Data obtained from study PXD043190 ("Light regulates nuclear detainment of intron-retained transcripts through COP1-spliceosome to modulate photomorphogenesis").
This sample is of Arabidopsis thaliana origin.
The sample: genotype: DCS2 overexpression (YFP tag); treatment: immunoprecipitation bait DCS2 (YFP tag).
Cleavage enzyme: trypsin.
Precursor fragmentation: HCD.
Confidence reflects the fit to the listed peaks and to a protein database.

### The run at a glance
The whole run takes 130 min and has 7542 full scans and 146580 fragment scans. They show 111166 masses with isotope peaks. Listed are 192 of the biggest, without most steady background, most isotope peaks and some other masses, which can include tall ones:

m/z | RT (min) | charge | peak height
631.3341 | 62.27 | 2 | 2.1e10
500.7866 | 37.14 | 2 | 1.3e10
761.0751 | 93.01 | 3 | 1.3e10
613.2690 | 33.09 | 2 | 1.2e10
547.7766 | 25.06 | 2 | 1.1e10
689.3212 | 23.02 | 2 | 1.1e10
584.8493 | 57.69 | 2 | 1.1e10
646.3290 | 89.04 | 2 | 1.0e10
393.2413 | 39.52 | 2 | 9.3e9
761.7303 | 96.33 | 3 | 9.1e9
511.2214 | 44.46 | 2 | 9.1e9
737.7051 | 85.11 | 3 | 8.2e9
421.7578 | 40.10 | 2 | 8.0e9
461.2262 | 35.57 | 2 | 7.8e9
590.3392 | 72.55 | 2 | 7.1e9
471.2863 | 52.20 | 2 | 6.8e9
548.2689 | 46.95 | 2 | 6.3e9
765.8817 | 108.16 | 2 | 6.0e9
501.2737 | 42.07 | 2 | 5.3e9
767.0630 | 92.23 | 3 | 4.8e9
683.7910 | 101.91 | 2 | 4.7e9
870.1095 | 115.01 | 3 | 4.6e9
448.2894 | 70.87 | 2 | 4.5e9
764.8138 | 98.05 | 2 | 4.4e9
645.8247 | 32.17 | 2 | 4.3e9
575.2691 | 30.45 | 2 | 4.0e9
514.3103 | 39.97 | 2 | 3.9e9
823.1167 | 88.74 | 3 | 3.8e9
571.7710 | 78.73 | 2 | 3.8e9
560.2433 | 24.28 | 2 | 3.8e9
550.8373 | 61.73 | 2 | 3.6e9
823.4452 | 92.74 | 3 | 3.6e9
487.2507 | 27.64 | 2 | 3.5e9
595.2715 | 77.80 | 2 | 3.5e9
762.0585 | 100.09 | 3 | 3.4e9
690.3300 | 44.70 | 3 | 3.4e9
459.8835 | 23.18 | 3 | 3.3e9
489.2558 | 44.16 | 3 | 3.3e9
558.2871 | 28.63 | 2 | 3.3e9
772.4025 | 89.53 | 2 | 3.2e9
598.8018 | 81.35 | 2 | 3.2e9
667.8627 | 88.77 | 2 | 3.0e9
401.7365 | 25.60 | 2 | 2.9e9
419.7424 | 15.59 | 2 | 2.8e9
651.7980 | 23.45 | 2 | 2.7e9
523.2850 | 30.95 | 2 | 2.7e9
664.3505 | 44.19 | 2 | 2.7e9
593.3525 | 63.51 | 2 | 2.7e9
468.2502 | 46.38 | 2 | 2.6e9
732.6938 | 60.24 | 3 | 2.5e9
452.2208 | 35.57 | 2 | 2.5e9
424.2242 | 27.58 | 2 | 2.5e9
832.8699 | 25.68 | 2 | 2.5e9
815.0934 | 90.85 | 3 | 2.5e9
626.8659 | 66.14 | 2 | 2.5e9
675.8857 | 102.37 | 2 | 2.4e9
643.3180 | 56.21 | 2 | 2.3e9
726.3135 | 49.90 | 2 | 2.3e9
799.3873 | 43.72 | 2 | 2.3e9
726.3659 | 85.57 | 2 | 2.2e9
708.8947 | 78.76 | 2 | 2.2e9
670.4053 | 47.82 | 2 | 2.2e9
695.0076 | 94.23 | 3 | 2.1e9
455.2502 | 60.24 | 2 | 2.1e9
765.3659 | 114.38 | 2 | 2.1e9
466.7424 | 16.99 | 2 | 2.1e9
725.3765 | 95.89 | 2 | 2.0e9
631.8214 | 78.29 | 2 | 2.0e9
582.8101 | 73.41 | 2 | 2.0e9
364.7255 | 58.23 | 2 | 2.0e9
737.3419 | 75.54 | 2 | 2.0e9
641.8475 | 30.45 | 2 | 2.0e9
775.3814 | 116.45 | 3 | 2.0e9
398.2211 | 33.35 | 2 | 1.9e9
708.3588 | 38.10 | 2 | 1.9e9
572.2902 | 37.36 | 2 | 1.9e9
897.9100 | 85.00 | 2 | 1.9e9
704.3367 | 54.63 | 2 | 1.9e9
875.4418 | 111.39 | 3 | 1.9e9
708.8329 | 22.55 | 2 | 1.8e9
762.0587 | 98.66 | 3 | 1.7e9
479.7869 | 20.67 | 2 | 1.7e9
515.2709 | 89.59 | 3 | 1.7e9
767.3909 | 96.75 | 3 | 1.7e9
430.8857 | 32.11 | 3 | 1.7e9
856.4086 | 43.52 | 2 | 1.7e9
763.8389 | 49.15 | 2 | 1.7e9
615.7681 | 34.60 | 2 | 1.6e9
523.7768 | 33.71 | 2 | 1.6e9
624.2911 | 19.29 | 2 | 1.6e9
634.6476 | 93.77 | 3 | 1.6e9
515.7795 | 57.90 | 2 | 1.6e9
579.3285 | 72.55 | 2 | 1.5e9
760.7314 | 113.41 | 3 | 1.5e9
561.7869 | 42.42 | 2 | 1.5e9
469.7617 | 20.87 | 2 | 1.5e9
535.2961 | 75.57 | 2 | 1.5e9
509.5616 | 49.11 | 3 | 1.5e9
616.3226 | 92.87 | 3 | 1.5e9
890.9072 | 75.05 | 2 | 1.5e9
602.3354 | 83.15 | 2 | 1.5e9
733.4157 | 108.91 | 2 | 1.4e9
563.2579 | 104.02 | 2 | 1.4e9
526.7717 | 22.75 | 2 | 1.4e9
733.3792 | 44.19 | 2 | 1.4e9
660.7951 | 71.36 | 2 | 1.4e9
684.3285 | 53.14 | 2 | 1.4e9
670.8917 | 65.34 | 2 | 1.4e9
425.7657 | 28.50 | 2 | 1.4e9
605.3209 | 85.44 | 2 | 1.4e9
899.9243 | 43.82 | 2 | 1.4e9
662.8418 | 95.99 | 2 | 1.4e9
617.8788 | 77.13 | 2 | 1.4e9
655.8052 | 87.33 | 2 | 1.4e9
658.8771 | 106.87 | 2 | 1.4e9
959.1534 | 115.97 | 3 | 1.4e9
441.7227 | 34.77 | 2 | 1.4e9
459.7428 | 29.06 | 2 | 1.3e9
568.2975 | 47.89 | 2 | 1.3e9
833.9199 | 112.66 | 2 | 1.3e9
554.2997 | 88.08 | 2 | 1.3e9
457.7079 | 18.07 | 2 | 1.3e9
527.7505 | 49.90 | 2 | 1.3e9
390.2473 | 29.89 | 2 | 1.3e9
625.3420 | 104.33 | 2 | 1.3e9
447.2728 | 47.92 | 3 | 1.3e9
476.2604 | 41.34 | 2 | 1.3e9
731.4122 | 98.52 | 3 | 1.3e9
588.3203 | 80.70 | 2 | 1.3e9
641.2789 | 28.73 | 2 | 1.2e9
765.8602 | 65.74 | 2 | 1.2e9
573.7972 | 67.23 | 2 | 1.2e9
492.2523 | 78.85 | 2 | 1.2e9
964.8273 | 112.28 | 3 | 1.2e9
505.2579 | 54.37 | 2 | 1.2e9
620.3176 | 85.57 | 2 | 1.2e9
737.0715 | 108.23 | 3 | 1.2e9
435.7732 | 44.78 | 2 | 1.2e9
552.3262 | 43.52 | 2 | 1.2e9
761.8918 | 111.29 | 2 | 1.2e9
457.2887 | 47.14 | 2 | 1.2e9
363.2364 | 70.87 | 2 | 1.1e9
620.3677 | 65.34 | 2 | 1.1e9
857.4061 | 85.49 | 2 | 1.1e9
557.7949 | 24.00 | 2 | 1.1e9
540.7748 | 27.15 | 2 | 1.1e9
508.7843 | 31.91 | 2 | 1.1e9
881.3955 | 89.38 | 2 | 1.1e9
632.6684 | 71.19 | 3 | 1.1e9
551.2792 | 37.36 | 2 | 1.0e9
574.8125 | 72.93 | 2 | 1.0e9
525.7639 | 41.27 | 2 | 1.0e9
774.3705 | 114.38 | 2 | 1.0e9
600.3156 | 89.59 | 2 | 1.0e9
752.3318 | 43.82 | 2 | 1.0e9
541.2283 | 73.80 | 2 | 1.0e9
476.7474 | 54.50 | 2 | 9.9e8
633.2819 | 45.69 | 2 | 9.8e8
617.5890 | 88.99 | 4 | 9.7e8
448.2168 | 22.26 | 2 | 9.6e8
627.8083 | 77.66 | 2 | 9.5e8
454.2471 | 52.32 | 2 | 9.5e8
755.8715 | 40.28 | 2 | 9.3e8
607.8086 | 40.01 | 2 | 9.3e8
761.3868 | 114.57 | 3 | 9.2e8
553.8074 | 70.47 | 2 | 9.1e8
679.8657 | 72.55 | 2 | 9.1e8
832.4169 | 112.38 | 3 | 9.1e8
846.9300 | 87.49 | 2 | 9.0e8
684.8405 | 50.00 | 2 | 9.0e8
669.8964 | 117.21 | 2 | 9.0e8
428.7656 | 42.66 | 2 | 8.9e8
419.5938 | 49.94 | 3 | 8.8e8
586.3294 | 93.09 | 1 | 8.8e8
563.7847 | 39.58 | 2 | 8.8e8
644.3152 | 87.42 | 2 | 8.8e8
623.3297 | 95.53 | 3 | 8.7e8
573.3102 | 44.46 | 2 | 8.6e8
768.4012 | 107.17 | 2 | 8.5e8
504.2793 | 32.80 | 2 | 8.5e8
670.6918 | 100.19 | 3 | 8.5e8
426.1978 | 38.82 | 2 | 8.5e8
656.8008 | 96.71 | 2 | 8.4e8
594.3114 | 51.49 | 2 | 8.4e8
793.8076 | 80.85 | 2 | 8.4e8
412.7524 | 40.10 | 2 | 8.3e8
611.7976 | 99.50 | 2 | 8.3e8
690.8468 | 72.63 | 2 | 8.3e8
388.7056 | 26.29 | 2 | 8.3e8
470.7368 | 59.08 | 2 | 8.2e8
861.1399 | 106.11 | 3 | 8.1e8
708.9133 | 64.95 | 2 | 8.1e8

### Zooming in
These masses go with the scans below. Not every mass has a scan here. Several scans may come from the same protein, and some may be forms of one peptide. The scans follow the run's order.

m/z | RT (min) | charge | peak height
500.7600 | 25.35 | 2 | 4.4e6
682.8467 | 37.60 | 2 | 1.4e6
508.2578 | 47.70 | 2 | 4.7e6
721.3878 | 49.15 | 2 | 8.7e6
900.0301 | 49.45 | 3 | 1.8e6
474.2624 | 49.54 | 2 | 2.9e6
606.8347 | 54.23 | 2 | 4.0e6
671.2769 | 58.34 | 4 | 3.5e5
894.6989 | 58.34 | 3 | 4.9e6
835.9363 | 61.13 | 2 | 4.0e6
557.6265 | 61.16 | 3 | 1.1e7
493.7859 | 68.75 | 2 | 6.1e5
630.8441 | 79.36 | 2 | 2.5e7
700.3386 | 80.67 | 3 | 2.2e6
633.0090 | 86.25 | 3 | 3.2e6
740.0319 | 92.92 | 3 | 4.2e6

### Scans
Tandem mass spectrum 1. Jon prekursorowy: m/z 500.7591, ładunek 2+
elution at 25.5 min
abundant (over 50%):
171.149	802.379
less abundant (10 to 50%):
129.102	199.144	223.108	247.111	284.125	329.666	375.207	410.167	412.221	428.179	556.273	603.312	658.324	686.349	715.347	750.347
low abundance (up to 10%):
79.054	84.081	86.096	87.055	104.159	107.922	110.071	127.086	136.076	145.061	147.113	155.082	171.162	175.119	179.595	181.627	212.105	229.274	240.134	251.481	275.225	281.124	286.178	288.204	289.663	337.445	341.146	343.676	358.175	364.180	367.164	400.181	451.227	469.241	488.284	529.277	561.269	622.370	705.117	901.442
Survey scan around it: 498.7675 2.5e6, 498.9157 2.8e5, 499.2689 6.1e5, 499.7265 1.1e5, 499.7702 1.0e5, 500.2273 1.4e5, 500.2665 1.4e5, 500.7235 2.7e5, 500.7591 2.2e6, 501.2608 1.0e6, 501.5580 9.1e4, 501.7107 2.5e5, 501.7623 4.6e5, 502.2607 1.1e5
Fragment assignments:
  247.111 y2+ +PM
  375.207 y3+ +K
  561.269 y5+ +GE
  658.324 y6+ +P
  329.666 y6++
  715.347 y7+ +G
  358.175 y7++
  802.379 y8+ +S
  901.442 y9+ +V
  451.227 y9++
  199.144 b2+ +VV
  286.178 b3+ +S
  171.149 a2+
  127.086 internal GP-CO
  145.061 internal SG
  155.082 internal GP
  212.105 internal GPG
  284.125 internal PGE
  341.146 internal GPGE
  412.221 internal PGEK
  84.081 imm K-NH3
Proposed sequence: VVSGPGEKPM 99%
Protein: Heat shock 70 kDa protein 4 (HSP70-4, Q9LHA8) (or a close relative)

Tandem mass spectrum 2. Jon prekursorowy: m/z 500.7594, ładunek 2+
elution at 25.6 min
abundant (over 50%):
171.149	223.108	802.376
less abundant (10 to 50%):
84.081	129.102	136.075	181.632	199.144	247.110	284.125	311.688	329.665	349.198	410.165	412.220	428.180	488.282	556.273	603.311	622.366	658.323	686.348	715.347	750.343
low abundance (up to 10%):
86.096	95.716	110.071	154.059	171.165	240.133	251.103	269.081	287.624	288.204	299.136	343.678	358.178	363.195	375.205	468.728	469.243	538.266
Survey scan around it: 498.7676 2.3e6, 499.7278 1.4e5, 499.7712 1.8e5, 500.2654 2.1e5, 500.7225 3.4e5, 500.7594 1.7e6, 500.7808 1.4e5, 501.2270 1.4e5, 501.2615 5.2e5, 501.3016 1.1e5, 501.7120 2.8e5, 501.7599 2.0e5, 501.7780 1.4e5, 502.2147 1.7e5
The same precursor as scan 1 and at about the same time. Shared peaks include that scan's b2+, y2+, y3+, y6+, y6++, y7+, y7++ and y8+.
Fragment assignments:
  247.110 y2+ +PM
  375.205 y3+ +K
  658.323 y6+ +PGE
  329.665 y6++
  715.347 y7+ +G
  358.178 y7++
  802.376 y8+ +S
  199.144 b2+ +VV
  171.149 a2+
  284.125 internal PGE
  299.136 internal SGPG
  412.220 internal PGEK
  84.081 imm K-NH3
Proposed sequence: VVSGPGEKPM 99%
Protein: Heat shock 70 kDa protein 4 (HSP70-4, Q9LHA8) (or a close relative)

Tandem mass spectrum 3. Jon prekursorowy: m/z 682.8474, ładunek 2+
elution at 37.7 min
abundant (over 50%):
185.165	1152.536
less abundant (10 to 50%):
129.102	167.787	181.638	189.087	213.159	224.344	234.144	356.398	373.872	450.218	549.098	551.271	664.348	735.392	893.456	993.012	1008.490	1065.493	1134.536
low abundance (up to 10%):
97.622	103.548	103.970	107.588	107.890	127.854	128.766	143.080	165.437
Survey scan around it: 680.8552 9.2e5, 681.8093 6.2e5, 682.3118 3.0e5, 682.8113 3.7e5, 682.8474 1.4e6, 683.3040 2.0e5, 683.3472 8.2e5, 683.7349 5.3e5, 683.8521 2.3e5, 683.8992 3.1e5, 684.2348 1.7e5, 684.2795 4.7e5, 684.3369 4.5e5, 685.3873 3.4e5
Fragment assignments:
  234.144 y2+ +SK
  450.218 y4+ +TD
  551.271 y5+ +T
  664.348 y6+ +L
  735.392 y7+ +A
  893.456 y9+ +GT
  1008.490 y10+ +D
  1065.493 y11+ +G
  1152.536 y12+ +S
  213.159 b2+ +VL
  129.102 y1-H2O+
  1134.536 y12-H2O+
  185.165 a2+
Proposed sequence: VLSGDGTALTTDSK 99%
Protein: Conserved oligomeric Golgi complex subunit 2 (AT9943_LOCUS16582, A0A7G2F0N3)

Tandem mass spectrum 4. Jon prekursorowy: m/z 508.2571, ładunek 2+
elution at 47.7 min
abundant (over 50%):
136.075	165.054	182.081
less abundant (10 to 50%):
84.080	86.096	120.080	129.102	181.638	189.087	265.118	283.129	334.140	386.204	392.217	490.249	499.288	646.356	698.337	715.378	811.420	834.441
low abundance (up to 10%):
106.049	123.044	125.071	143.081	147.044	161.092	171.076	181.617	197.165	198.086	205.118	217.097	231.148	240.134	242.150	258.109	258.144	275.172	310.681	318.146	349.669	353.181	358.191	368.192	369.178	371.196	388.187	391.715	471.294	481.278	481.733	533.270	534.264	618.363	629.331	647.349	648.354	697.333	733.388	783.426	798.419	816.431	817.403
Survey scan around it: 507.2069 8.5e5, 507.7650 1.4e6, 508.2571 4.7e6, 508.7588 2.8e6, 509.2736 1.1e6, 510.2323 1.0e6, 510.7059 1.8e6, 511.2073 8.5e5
Fragment assignments:
  182.081 y1+ +Y
  283.129 y2+ +T
  258.144 b2+ +KE
  386.204 b3+ +Q
  499.288 b4+ +I
  646.356 b5+ +F
  733.388 b6+ +S
  834.441 b7+ +T
  265.118 y2-H2O+
  240.134 b2-H2O+
  368.192 b3-H2O+
  369.178 b3-NH3+
  481.278 b4-H2O+
  629.331 b5-NH3+
  715.378 b6-H2O+
  358.191 b6-H2O++
  816.431 b7-H2O+
  817.403 b7-NH3+
  471.294 a4+
  618.363 a5+
  161.092 internal ST-CO
  171.076 internal ST-H2O
  189.087 internal ST
  242.150 internal QI
  258.109 internal EQ
  84.080 imm K-NH3
  86.096 imm L/I
  120.080 imm F
  136.075 imm Y
Proposed sequence: KEQIFSTY 99%
Protein: Heat shock 70 kDa protein 4 (HSP70-4, Q9LHA8)

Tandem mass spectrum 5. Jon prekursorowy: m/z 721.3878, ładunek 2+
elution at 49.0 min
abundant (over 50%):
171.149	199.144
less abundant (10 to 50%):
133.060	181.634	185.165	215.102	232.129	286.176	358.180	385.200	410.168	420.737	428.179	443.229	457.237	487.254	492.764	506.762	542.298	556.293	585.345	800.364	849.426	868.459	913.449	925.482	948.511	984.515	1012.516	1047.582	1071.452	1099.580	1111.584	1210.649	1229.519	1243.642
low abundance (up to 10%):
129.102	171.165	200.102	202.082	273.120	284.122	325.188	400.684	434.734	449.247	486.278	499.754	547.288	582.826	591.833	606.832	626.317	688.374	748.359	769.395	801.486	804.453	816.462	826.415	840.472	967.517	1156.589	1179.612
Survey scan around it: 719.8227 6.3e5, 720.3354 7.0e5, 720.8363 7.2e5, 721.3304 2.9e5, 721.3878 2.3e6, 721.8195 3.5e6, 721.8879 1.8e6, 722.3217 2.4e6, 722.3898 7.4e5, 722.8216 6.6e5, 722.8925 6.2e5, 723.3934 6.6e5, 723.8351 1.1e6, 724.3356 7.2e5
Compared with scan 2, the neutral mass is about 441.26 Da heavier. Shared peaks include that scan's b2+. Shifted by that mass: that scan's y2+ to 688.374 (y6+ here), y3+ to 816.462 (y7+ here), y6+ to 1099.580 (y10+ here), y7+ to 1156.589 (y11+ here), y8+ to 1243.642 (y12+ here).
Fragment assignments:
  133.060 y1+ +N
  232.129 y2+ +V
  688.374 y6+
  816.462 y7+ +K
  1099.580 y10+ +PGE
  1156.589 y11+ +G
  1243.642 y12+ +S
  199.144 b2+ +VV
  286.176 b3+ +S
  626.317 b7+
  499.754 b10++ +KPM[Oxidation]
  1111.584 b11+ +I
  556.293 b11++
  1210.649 b12+ +V
  215.102 y2-NH3+
  984.515 y9-H2O+
  492.764 y9-H2O++
  325.188 b4-H2O+
  1047.582 b11-CH4SO+
  547.288 b11-H2O++
  171.149 a2+
  284.122 internal PGE
  358.180 internal PM[Oxidation]I
  486.278 internal KPM[Oxidation]I
Proposed sequence: VVSGPGEKPM[Oxidation]IVVN 99%
Protein: Heat shock 70 kDa protein 4 (HSP70-4, Q9LHA8)

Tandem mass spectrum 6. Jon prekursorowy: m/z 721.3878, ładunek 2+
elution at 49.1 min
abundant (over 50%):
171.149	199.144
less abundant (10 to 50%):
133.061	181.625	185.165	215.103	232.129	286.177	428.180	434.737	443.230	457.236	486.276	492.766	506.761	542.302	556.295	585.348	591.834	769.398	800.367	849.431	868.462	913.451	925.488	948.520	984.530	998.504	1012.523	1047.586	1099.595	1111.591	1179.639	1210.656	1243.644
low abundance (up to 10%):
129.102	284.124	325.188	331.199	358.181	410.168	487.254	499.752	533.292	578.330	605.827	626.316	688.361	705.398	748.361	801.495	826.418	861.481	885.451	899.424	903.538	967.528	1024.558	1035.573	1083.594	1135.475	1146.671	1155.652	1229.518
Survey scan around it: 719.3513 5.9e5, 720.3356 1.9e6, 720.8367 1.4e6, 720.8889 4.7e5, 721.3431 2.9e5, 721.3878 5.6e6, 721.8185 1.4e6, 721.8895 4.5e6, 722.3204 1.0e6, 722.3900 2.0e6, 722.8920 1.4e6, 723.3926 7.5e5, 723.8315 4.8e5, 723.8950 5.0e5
Same precursor as scan 5 and at about the same time. Recurring here: scan 5's b11+, b11++, b12+, y1+, y2+, y6+, y10+ and y12+.
Fragment assignments:
  133.061 y1+ +N
  232.129 y2+ +V
  331.199 y3+ +V
  688.361 y6+ +PM[Oxidation]I
  1099.595 y10+
  1243.644 y12+ +SG
  199.144 b2+ +VV
  286.177 b3+ +S
  626.316 b7+
  998.504 b10+ +KPM[Oxidation]
  499.752 b10++
  1111.591 b11+ +I
  556.295 b11++
  1210.656 b12+ +V
  605.827 b12++
  215.103 y2-NH3+
  984.530 y9-H2O+
  492.766 y9-H2O++
  1179.639 y12-CH4SO+
  325.188 b4-H2O+
  1047.586 b11-CH4SO+
  171.149 a2+
  1083.594 a11+
  284.124 internal PGE
  358.181 internal PM[Oxidation]I
  486.276 internal KPM[Oxidation]I
Proposed sequence: VVSGPGEKPM[Oxidation]IVVN 99%
Protein: Heat shock 70 kDa protein 4 (HSP70-4, Q9LHA8)

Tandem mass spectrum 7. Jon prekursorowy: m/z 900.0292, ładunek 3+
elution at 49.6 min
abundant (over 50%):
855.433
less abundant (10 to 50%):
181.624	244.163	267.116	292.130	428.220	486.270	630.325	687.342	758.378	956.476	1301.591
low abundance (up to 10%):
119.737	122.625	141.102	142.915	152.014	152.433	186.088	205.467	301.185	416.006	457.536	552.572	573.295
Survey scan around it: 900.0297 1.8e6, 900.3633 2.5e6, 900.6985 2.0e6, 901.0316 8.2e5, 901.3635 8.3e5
Fragment assignments:
  244.163 y2+ +PK
  301.185 y3+ +G
  486.270 y6+ +GGA
  573.295 y7+ +S
  630.325 y8+ +G
  687.342 y9+ +G
  758.378 y10+ +A
  855.433 y11+ +P
  428.220 y11++
  956.476 y12+ +T
  267.116 a2+
  186.088 internal QG
  292.130 internal YQ
Proposed sequence: MYQGAGPDMGGAGGM[Oxidation]DDDTPAGGSGGAGPK 35%; or MYQGAGPDM[Oxidation]GGAGGMDDDTPAGGSGGAGPK 30%; or M[Oxidation]YQGAGPDMGGAGGMDDDTPAGGSGGAGPK 20%
Protein: Heat shock 70 kDa protein 4 (HSP70-4, Q9LHA8)

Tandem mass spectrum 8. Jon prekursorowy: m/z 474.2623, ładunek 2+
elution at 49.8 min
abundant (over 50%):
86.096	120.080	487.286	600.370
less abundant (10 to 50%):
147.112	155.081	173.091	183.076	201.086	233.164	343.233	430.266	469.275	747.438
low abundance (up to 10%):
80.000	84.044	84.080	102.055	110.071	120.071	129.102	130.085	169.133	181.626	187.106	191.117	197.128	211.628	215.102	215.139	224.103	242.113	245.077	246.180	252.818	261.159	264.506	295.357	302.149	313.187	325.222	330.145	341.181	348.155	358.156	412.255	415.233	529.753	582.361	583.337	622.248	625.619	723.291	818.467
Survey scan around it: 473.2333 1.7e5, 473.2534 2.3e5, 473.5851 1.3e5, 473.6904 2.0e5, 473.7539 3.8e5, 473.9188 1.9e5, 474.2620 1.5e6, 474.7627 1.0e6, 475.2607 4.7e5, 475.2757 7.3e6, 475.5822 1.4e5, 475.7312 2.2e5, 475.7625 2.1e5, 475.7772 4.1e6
Fragment assignments:
  147.112 y1+ +K
  246.180 y2+ +V
  343.233 y3+ +P
  430.266 y4+ +S
  487.286 y5+ +G
  600.370 y6+ +L
  747.438 y7+ +F
  818.467 y8+ +A
  201.086 b2+ +EA
  348.155 b3+ +F
  129.102 y1-H2O+
  130.085 y1-NH3+
  325.222 y3-H2O+
  412.255 y4-H2O+
  469.275 y5-H2O+
  582.361 y6-H2O+
  183.076 b2-H2O+
  330.145 b3-H2O+
  102.055 a1+
  173.091 a2+
  169.133 internal PV-CO
  197.128 internal PV
  224.103 internal GSP-H2O
  233.164 internal FL-CO
  242.113 internal GSP
  261.159 internal FL
  341.181 internal GSPV
  84.044 imm E-H2O
  84.080 imm K-NH3
  86.096 imm L/I
  120.080 imm F
Proposed sequence: EAFLGSPVK 99%
Protein: Heat shock 70 kDa protein 4 (HSP70-4, Q9LHA8)

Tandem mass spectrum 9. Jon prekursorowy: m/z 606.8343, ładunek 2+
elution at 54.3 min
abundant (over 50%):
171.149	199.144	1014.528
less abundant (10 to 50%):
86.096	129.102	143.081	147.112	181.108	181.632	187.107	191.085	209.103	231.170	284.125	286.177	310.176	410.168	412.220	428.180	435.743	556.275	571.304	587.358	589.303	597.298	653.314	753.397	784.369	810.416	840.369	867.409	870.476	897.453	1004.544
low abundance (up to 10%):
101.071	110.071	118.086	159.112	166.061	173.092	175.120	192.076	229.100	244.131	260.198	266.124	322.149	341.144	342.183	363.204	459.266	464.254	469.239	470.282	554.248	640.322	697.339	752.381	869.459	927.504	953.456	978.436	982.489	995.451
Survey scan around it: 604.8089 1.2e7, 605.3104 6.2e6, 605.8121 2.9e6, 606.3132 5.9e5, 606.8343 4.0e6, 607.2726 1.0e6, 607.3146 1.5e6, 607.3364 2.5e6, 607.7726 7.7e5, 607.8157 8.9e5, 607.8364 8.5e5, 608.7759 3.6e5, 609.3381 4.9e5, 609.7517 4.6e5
Relative to scan 2, this peptide measures about 212.15 Da heavier. Shared peaks include that scan's b2+. Shifted by that mass, divided by the ion's charge: scan 2's y2+ to 459.266 (y4+ here), y3+ to 587.358 (y5+ here), y6+ to 870.476 (y8+ here), y6++ to 435.743 (y8++ here), y7+ to 927.504 (y9+ here).
Fragment assignments:
  118.086 y1+ +V
  231.170 y2+ +I
  459.266 y4+ +PM
  587.358 y5+ +K
  870.476 y8+ +PGE
  435.743 y8++
  927.504 y9+ +G
  464.254 y9++
  1014.528 y10+ +S
  199.144 b2+ +VV
  286.177 b3+ +S
  982.489 b10+
  171.149 a2+
  244.131 internal VSG
  284.125 internal PGE
  341.144 internal GPGE
  342.183 internal PMI
  412.220 internal PGEK
  470.282 internal KPMI
  86.096 imm L/I
Proposed sequence: VVSGPGEKPMIV 99%
Protein: Heat shock 70 kDa protein 4 (HSP70-4, Q9LHA8) (or a close relative)

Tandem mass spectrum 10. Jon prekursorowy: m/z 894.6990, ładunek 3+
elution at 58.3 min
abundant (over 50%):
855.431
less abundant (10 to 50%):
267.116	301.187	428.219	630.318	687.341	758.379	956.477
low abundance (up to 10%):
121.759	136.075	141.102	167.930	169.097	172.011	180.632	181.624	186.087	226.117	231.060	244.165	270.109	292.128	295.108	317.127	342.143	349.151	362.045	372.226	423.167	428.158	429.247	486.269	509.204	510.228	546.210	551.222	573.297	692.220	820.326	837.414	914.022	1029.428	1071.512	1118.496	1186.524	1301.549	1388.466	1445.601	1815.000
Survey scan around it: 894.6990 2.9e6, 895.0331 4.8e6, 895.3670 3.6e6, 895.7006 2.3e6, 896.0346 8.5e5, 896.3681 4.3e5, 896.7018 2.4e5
Fragment assignments:
  244.165 y2+ +PK
  301.187 y3+ +G
  372.226 y4+ +A
  429.247 y5+ +G
  486.269 y6+ +G
  573.297 y7+ +S
  630.318 y8+ +G
  687.341 y9+ +G
  758.379 y10+ +A
  855.431 y11+ +P
  428.219 y11++
  956.477 y12+ +T
  1071.512 y13+ +D
  1186.524 y14+ +D
  1301.549 y15+ +D
  295.108 b2+ +MY
  423.167 b3+ +Q
  551.222 b5+ +GA
  820.326 b8+ +GPD
  837.414 y11-H2O+
  267.116 a2+
  141.102 internal PA-CO
  169.097 internal PA
  186.087 internal QG
  226.117 internal AGP
  231.060 internal DD
  270.109 internal GPD
  292.128 internal YQ
  317.127 internal MGGA
  349.151 internal YQG
  136.075 imm Y
Proposed sequence: MYQGAGPDMGGAGGMDDDTPAGGSGGAGPK 99%
Protein: Heat shock 70 kDa protein 4 (HSP70-4, Q9LHA8)

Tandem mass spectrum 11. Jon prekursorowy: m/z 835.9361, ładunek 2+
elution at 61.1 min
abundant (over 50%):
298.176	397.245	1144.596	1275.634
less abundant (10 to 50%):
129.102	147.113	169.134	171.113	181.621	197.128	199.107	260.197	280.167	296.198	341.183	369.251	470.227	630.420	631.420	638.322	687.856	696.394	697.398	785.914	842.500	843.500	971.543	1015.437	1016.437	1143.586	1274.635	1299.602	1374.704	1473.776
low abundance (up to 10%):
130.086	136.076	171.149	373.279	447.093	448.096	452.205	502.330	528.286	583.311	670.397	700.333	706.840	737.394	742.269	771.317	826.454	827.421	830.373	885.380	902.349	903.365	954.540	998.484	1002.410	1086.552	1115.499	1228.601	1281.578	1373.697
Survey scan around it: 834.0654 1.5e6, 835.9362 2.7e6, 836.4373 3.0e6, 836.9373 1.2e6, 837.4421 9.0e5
Fragment assignments:
  147.113 y1+ +K
  260.197 y2+ +L
  373.279 y3+ +I
  502.330 y4+ +E
  630.420 y5+ +K
  842.500 y7+ +PD
  971.543 y8+ +E
  1143.586 y10+ +GD
  1274.635 y11+ +M
  1373.697 y12+ +V
  199.107 b2+ +TP
  298.176 b3+ +V
  397.245 b4+ +V
  528.286 b5+ +M
  700.333 b7+ +GD
  129.102 y1-H2O+
  130.086 y1-NH3+
  280.167 b3-H2O+
  1281.578 b12-NH3+
  171.113 a2+
  369.251 a4+
  827.421 p-NH3++
  169.134 internal PV-CO
  197.128 internal PV
  296.198 internal PVV
  341.183 internal PDK
  470.227 internal EPDK
  583.311 internal PDKEI
  696.394 internal PDKEIL
Proposed sequence: TPVVMGDEPDKEILK 99%
Protein: T-complex protein 1 subunit zeta 1 (CCT6A, Q9M888)

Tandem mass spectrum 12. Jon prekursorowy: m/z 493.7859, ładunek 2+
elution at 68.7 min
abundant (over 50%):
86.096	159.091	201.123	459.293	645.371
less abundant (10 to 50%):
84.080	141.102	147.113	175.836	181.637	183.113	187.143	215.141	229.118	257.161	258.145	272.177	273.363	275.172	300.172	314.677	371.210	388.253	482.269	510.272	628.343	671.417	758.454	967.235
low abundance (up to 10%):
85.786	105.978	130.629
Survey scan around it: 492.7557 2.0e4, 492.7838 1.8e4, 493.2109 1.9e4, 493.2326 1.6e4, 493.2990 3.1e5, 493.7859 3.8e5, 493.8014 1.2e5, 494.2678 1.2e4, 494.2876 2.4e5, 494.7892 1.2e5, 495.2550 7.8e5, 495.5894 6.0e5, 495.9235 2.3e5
Fragment assignments:
  147.113 y1+ +K
  275.172 y2+ +Q
  388.253 y3+ +I
  459.293 y4+ +A
  645.371 y5+ +W
  758.454 y6+ +L
  229.118 b2+ +EV
  257.161 y2-H2O+
  258.145 y2-NH3+
  628.343 y5-NH3+
  314.677 y5-NH3++
  510.272 b4-H2O+
  201.123 a2+
  272.177 internal LW-CO
  300.172 internal LW
  371.210 internal LWA
  84.080 imm K-NH3
  86.096 imm L/I
  159.091 imm W
Proposed sequence: EVLWAIQK 99%
Protein: Conserved oligomeric Golgi complex subunit 2 (AT9943_LOCUS16582, A0A7G2F0N3)

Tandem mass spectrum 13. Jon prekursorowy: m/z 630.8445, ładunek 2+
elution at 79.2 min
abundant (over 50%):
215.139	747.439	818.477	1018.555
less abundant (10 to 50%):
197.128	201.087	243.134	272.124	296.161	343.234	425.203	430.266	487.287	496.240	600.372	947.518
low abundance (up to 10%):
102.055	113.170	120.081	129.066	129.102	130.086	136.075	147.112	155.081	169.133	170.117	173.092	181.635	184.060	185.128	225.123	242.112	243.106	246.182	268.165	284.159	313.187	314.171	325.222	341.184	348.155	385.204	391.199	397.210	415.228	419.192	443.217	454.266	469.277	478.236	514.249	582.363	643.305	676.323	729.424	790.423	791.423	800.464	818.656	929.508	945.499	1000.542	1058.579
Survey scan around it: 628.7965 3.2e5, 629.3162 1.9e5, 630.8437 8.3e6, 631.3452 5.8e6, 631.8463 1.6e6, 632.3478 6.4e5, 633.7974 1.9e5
Compared with scan 8, this peptide measures about 313.16 Da heavier. The peaks in common include that scan's y1+, y2+, y3+, y4+, y5+, y6+, y7+ and y8+. Moved by the same mass: that scan's b2+ to 514.249 (b5+ here).
Fragment assignments:
  147.112 y1+ +K
  246.182 y2+ +V
  343.234 y3+ +P
  430.266 y4+ +S
  487.287 y5+ +G
  600.372 y6+ +L
  747.439 y7+ +F
  818.477 y8+ +A
  947.518 y9+ +E
  1018.555 y10+ +A
  243.134 b2+ +EI
  314.171 b3+ +A
  443.217 b4+ +E
  514.249 b5+ +A
  129.102 y1-H2O+
  130.086 y1-NH3+
  325.222 y3-H2O+
  469.277 y5-H2O+
  582.363 y6-H2O+
  729.424 y7-H2O+
  800.464 y8-H2O+
  929.508 y9-H2O+
  1000.542 y10-H2O+
  225.123 b2-H2O+
  296.161 b3-H2O+
  425.203 b4-H2O+
  496.240 b5-H2O+
  643.305 b6-H2O+
  102.055 a1+
  215.139 a2+
  169.133 internal PV-CO
  173.092 internal AE-CO
  185.128 internal IA
  197.128 internal PV
  201.087 internal AE
  242.112 internal GSP
  272.124 internal AEA
  284.159 internal SPV
  341.184 internal GSPV
  348.155 internal EAF
  419.192 internal AEAF
  120.081 imm F
Proposed sequence: EIAEAFLGSPVK 99%
Protein: Heat shock 70 kDa protein 4 (HSP70-4, Q9LHA8)

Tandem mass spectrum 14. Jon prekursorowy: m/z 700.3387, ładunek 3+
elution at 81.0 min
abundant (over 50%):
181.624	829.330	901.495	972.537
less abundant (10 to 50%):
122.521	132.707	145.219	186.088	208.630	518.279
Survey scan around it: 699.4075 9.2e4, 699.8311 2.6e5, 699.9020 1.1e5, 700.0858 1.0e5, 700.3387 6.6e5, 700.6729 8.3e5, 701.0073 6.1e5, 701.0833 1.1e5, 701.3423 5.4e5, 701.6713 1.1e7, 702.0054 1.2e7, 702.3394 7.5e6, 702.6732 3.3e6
Fragment assignments:
  518.279 y4+
  901.495 y8+
  972.537 y9+ +A
  186.088 b2+ +AN
Proposed sequence: ANPEADDATEIAGNIVYHAK 60%
Protein: Alpha-glucan phosphorylase 2, cytosolic (PHS2, Q9SD76), if the peptide is right

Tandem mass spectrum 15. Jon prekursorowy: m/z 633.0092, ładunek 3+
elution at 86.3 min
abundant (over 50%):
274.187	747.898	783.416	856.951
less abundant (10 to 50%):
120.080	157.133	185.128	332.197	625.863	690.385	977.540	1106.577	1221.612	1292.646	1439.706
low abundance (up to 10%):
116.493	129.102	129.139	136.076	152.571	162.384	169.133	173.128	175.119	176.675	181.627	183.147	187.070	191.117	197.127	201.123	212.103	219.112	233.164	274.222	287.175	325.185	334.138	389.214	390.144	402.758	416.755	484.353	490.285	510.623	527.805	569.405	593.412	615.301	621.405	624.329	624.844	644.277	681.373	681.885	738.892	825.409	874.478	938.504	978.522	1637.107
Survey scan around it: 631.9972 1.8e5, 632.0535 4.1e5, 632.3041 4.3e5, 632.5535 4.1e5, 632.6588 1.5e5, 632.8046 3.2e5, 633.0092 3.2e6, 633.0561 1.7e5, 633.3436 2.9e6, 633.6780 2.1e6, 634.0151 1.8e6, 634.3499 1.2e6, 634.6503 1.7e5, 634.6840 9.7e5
Fragment assignments:
  175.119 y1+ +R
  274.187 y2+ +V
  389.214 y3+ +D
  527.805 y9++
  625.863 y11++ +PV
  747.898 y13++ +DE
  783.416 y14++ +A
  856.951 y15++ +F
  185.128 b2+ +AL
  332.197 b3+ +F
  690.385 b13++
  938.504 y8-NH3+
  738.892 y13-H2O++
  825.409 b8-H2O+
  157.133 a2+
  169.133 internal PV-CO
  187.070 internal AD
  191.117 internal FA-CO
  197.127 internal PV
  219.112 internal FA
  334.138 internal FAD
  120.080 imm F
Proposed sequence: ALFADEPVVIARPEDVR 99%
Protein: Derlin-2.1 (DER2.1, Q8VZ96)

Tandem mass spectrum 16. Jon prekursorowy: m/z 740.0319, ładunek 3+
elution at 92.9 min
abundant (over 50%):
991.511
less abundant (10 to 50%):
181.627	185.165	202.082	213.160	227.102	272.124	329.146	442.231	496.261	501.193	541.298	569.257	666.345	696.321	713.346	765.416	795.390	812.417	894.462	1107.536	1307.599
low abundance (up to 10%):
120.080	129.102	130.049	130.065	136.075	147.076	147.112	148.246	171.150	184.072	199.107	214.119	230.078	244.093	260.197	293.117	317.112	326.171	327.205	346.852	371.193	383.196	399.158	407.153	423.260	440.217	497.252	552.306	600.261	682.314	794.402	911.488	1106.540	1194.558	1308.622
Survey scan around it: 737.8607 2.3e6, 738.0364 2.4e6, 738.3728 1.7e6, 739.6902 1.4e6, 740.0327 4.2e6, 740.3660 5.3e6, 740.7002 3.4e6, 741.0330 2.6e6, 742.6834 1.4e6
Fragment assignments:
  147.112 y1+ +K
  260.197 y2+ +L
  423.260 y3+ +Y
  552.306 y4+ +E
  666.345 y5+ +N
  765.416 y6+ +V
  894.462 y7+ +E
  991.511 y8+ +P
  496.261 y8++
  1106.540 y9+ +D
  1307.599 y11+ +NS
  213.160 b2+ +LV
  327.205 b3+ +N
  442.231 b4+ +D
  541.298 b5+ +V
  713.346 b7+ +GD
  812.417 b8+ +V
  911.488 b9+ +V
  129.102 y1-H2O+
  696.321 b7-NH3+
  794.402 b8-H2O+
  795.390 b8-NH3+
  185.165 a2+
  184.072 internal NS-H2O
  199.107 internal PE-CO
  202.082 internal NS
  214.119 internal VN
  227.102 internal PE
  230.078 internal ND
  244.093 internal NE
  272.124 internal DVG
  317.112 internal NSD
  326.171 internal PEV
  329.146 internal VND
  371.193 internal VGDV
  440.217 internal PEVN
  569.257 internal PEVNE
  136.075 imm Y
  1107.536 y9+ 13C
Proposed sequence: LVNDVGDVVNSDPEVNEYLK 99%
Protein: Alpha-glucan phosphorylase 2, cytosolic (PHS2, Q9SD76)

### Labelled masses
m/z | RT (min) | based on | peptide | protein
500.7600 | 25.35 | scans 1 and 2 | VVSGPGEKPM | HSP70-4 (or a close relative)
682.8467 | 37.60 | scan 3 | VLSGDGTALTTDSK | Conserved oligomeric Golgi complex subunit 2 (A0A7G2F0N3)
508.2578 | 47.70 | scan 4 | KEQIFSTY | HSP70-4
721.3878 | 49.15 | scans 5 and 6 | VVSGPGEKPM[Oxidation]IVVN | HSP70-4
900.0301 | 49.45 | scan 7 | MYQGAGPDMGGAGGM[Oxidation]DDDTPAGGSGGAGPK (site uncertain) | HSP70-4
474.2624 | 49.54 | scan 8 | EAFLGSPVK | HSP70-4
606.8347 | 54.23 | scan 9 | VVSGPGEKPMIV | HSP70-4 (or a close relative)
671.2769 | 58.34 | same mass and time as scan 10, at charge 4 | MYQGAGPDMGGAGGMDDDTPAGGSGGAGPK | HSP70-4
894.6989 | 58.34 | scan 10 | MYQGAGPDMGGAGGMDDDTPAGGSGGAGPK | HSP70-4
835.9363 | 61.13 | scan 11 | TPVVMGDEPDKEILK | CCT6A
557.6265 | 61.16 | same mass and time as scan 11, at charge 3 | TPVVMGDEPDKEILK | CCT6A
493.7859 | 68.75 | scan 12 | EVLWAIQK | Conserved oligomeric Golgi complex subunit 2 (A0A7G2F0N3)
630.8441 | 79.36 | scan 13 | EIAEAFLGSPVK | HSP70-4
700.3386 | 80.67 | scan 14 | ANPEADDATEIAGNIVYHAK (uncertain) | PHS2, if the peptide is right
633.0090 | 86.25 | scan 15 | ALFADEPVVIARPEDVR | DER2.1
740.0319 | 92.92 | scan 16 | LVNDVGDVVNSDPEVNEYLK | PHS2

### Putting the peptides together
- Scans 1, 2, 4, 5, 6, 7, 8, 9, 10 and 13: 7 peptides of Heat shock 70 kDa protein 4 (HSP70-4, Q9LHA8). These scans cover residues 97-110, 133-144, 430-437 and 616-645 of its 650 residues. 2 of the peptides could also come from a close relative.
- Scans 3 and 12: 2 peptides of Conserved oligomeric Golgi complex subunit 2 (AT9943_LOCUS16582, A0A7G2F0N3). These scans cover residues 355-362 and 805-818 of its 1224 residues.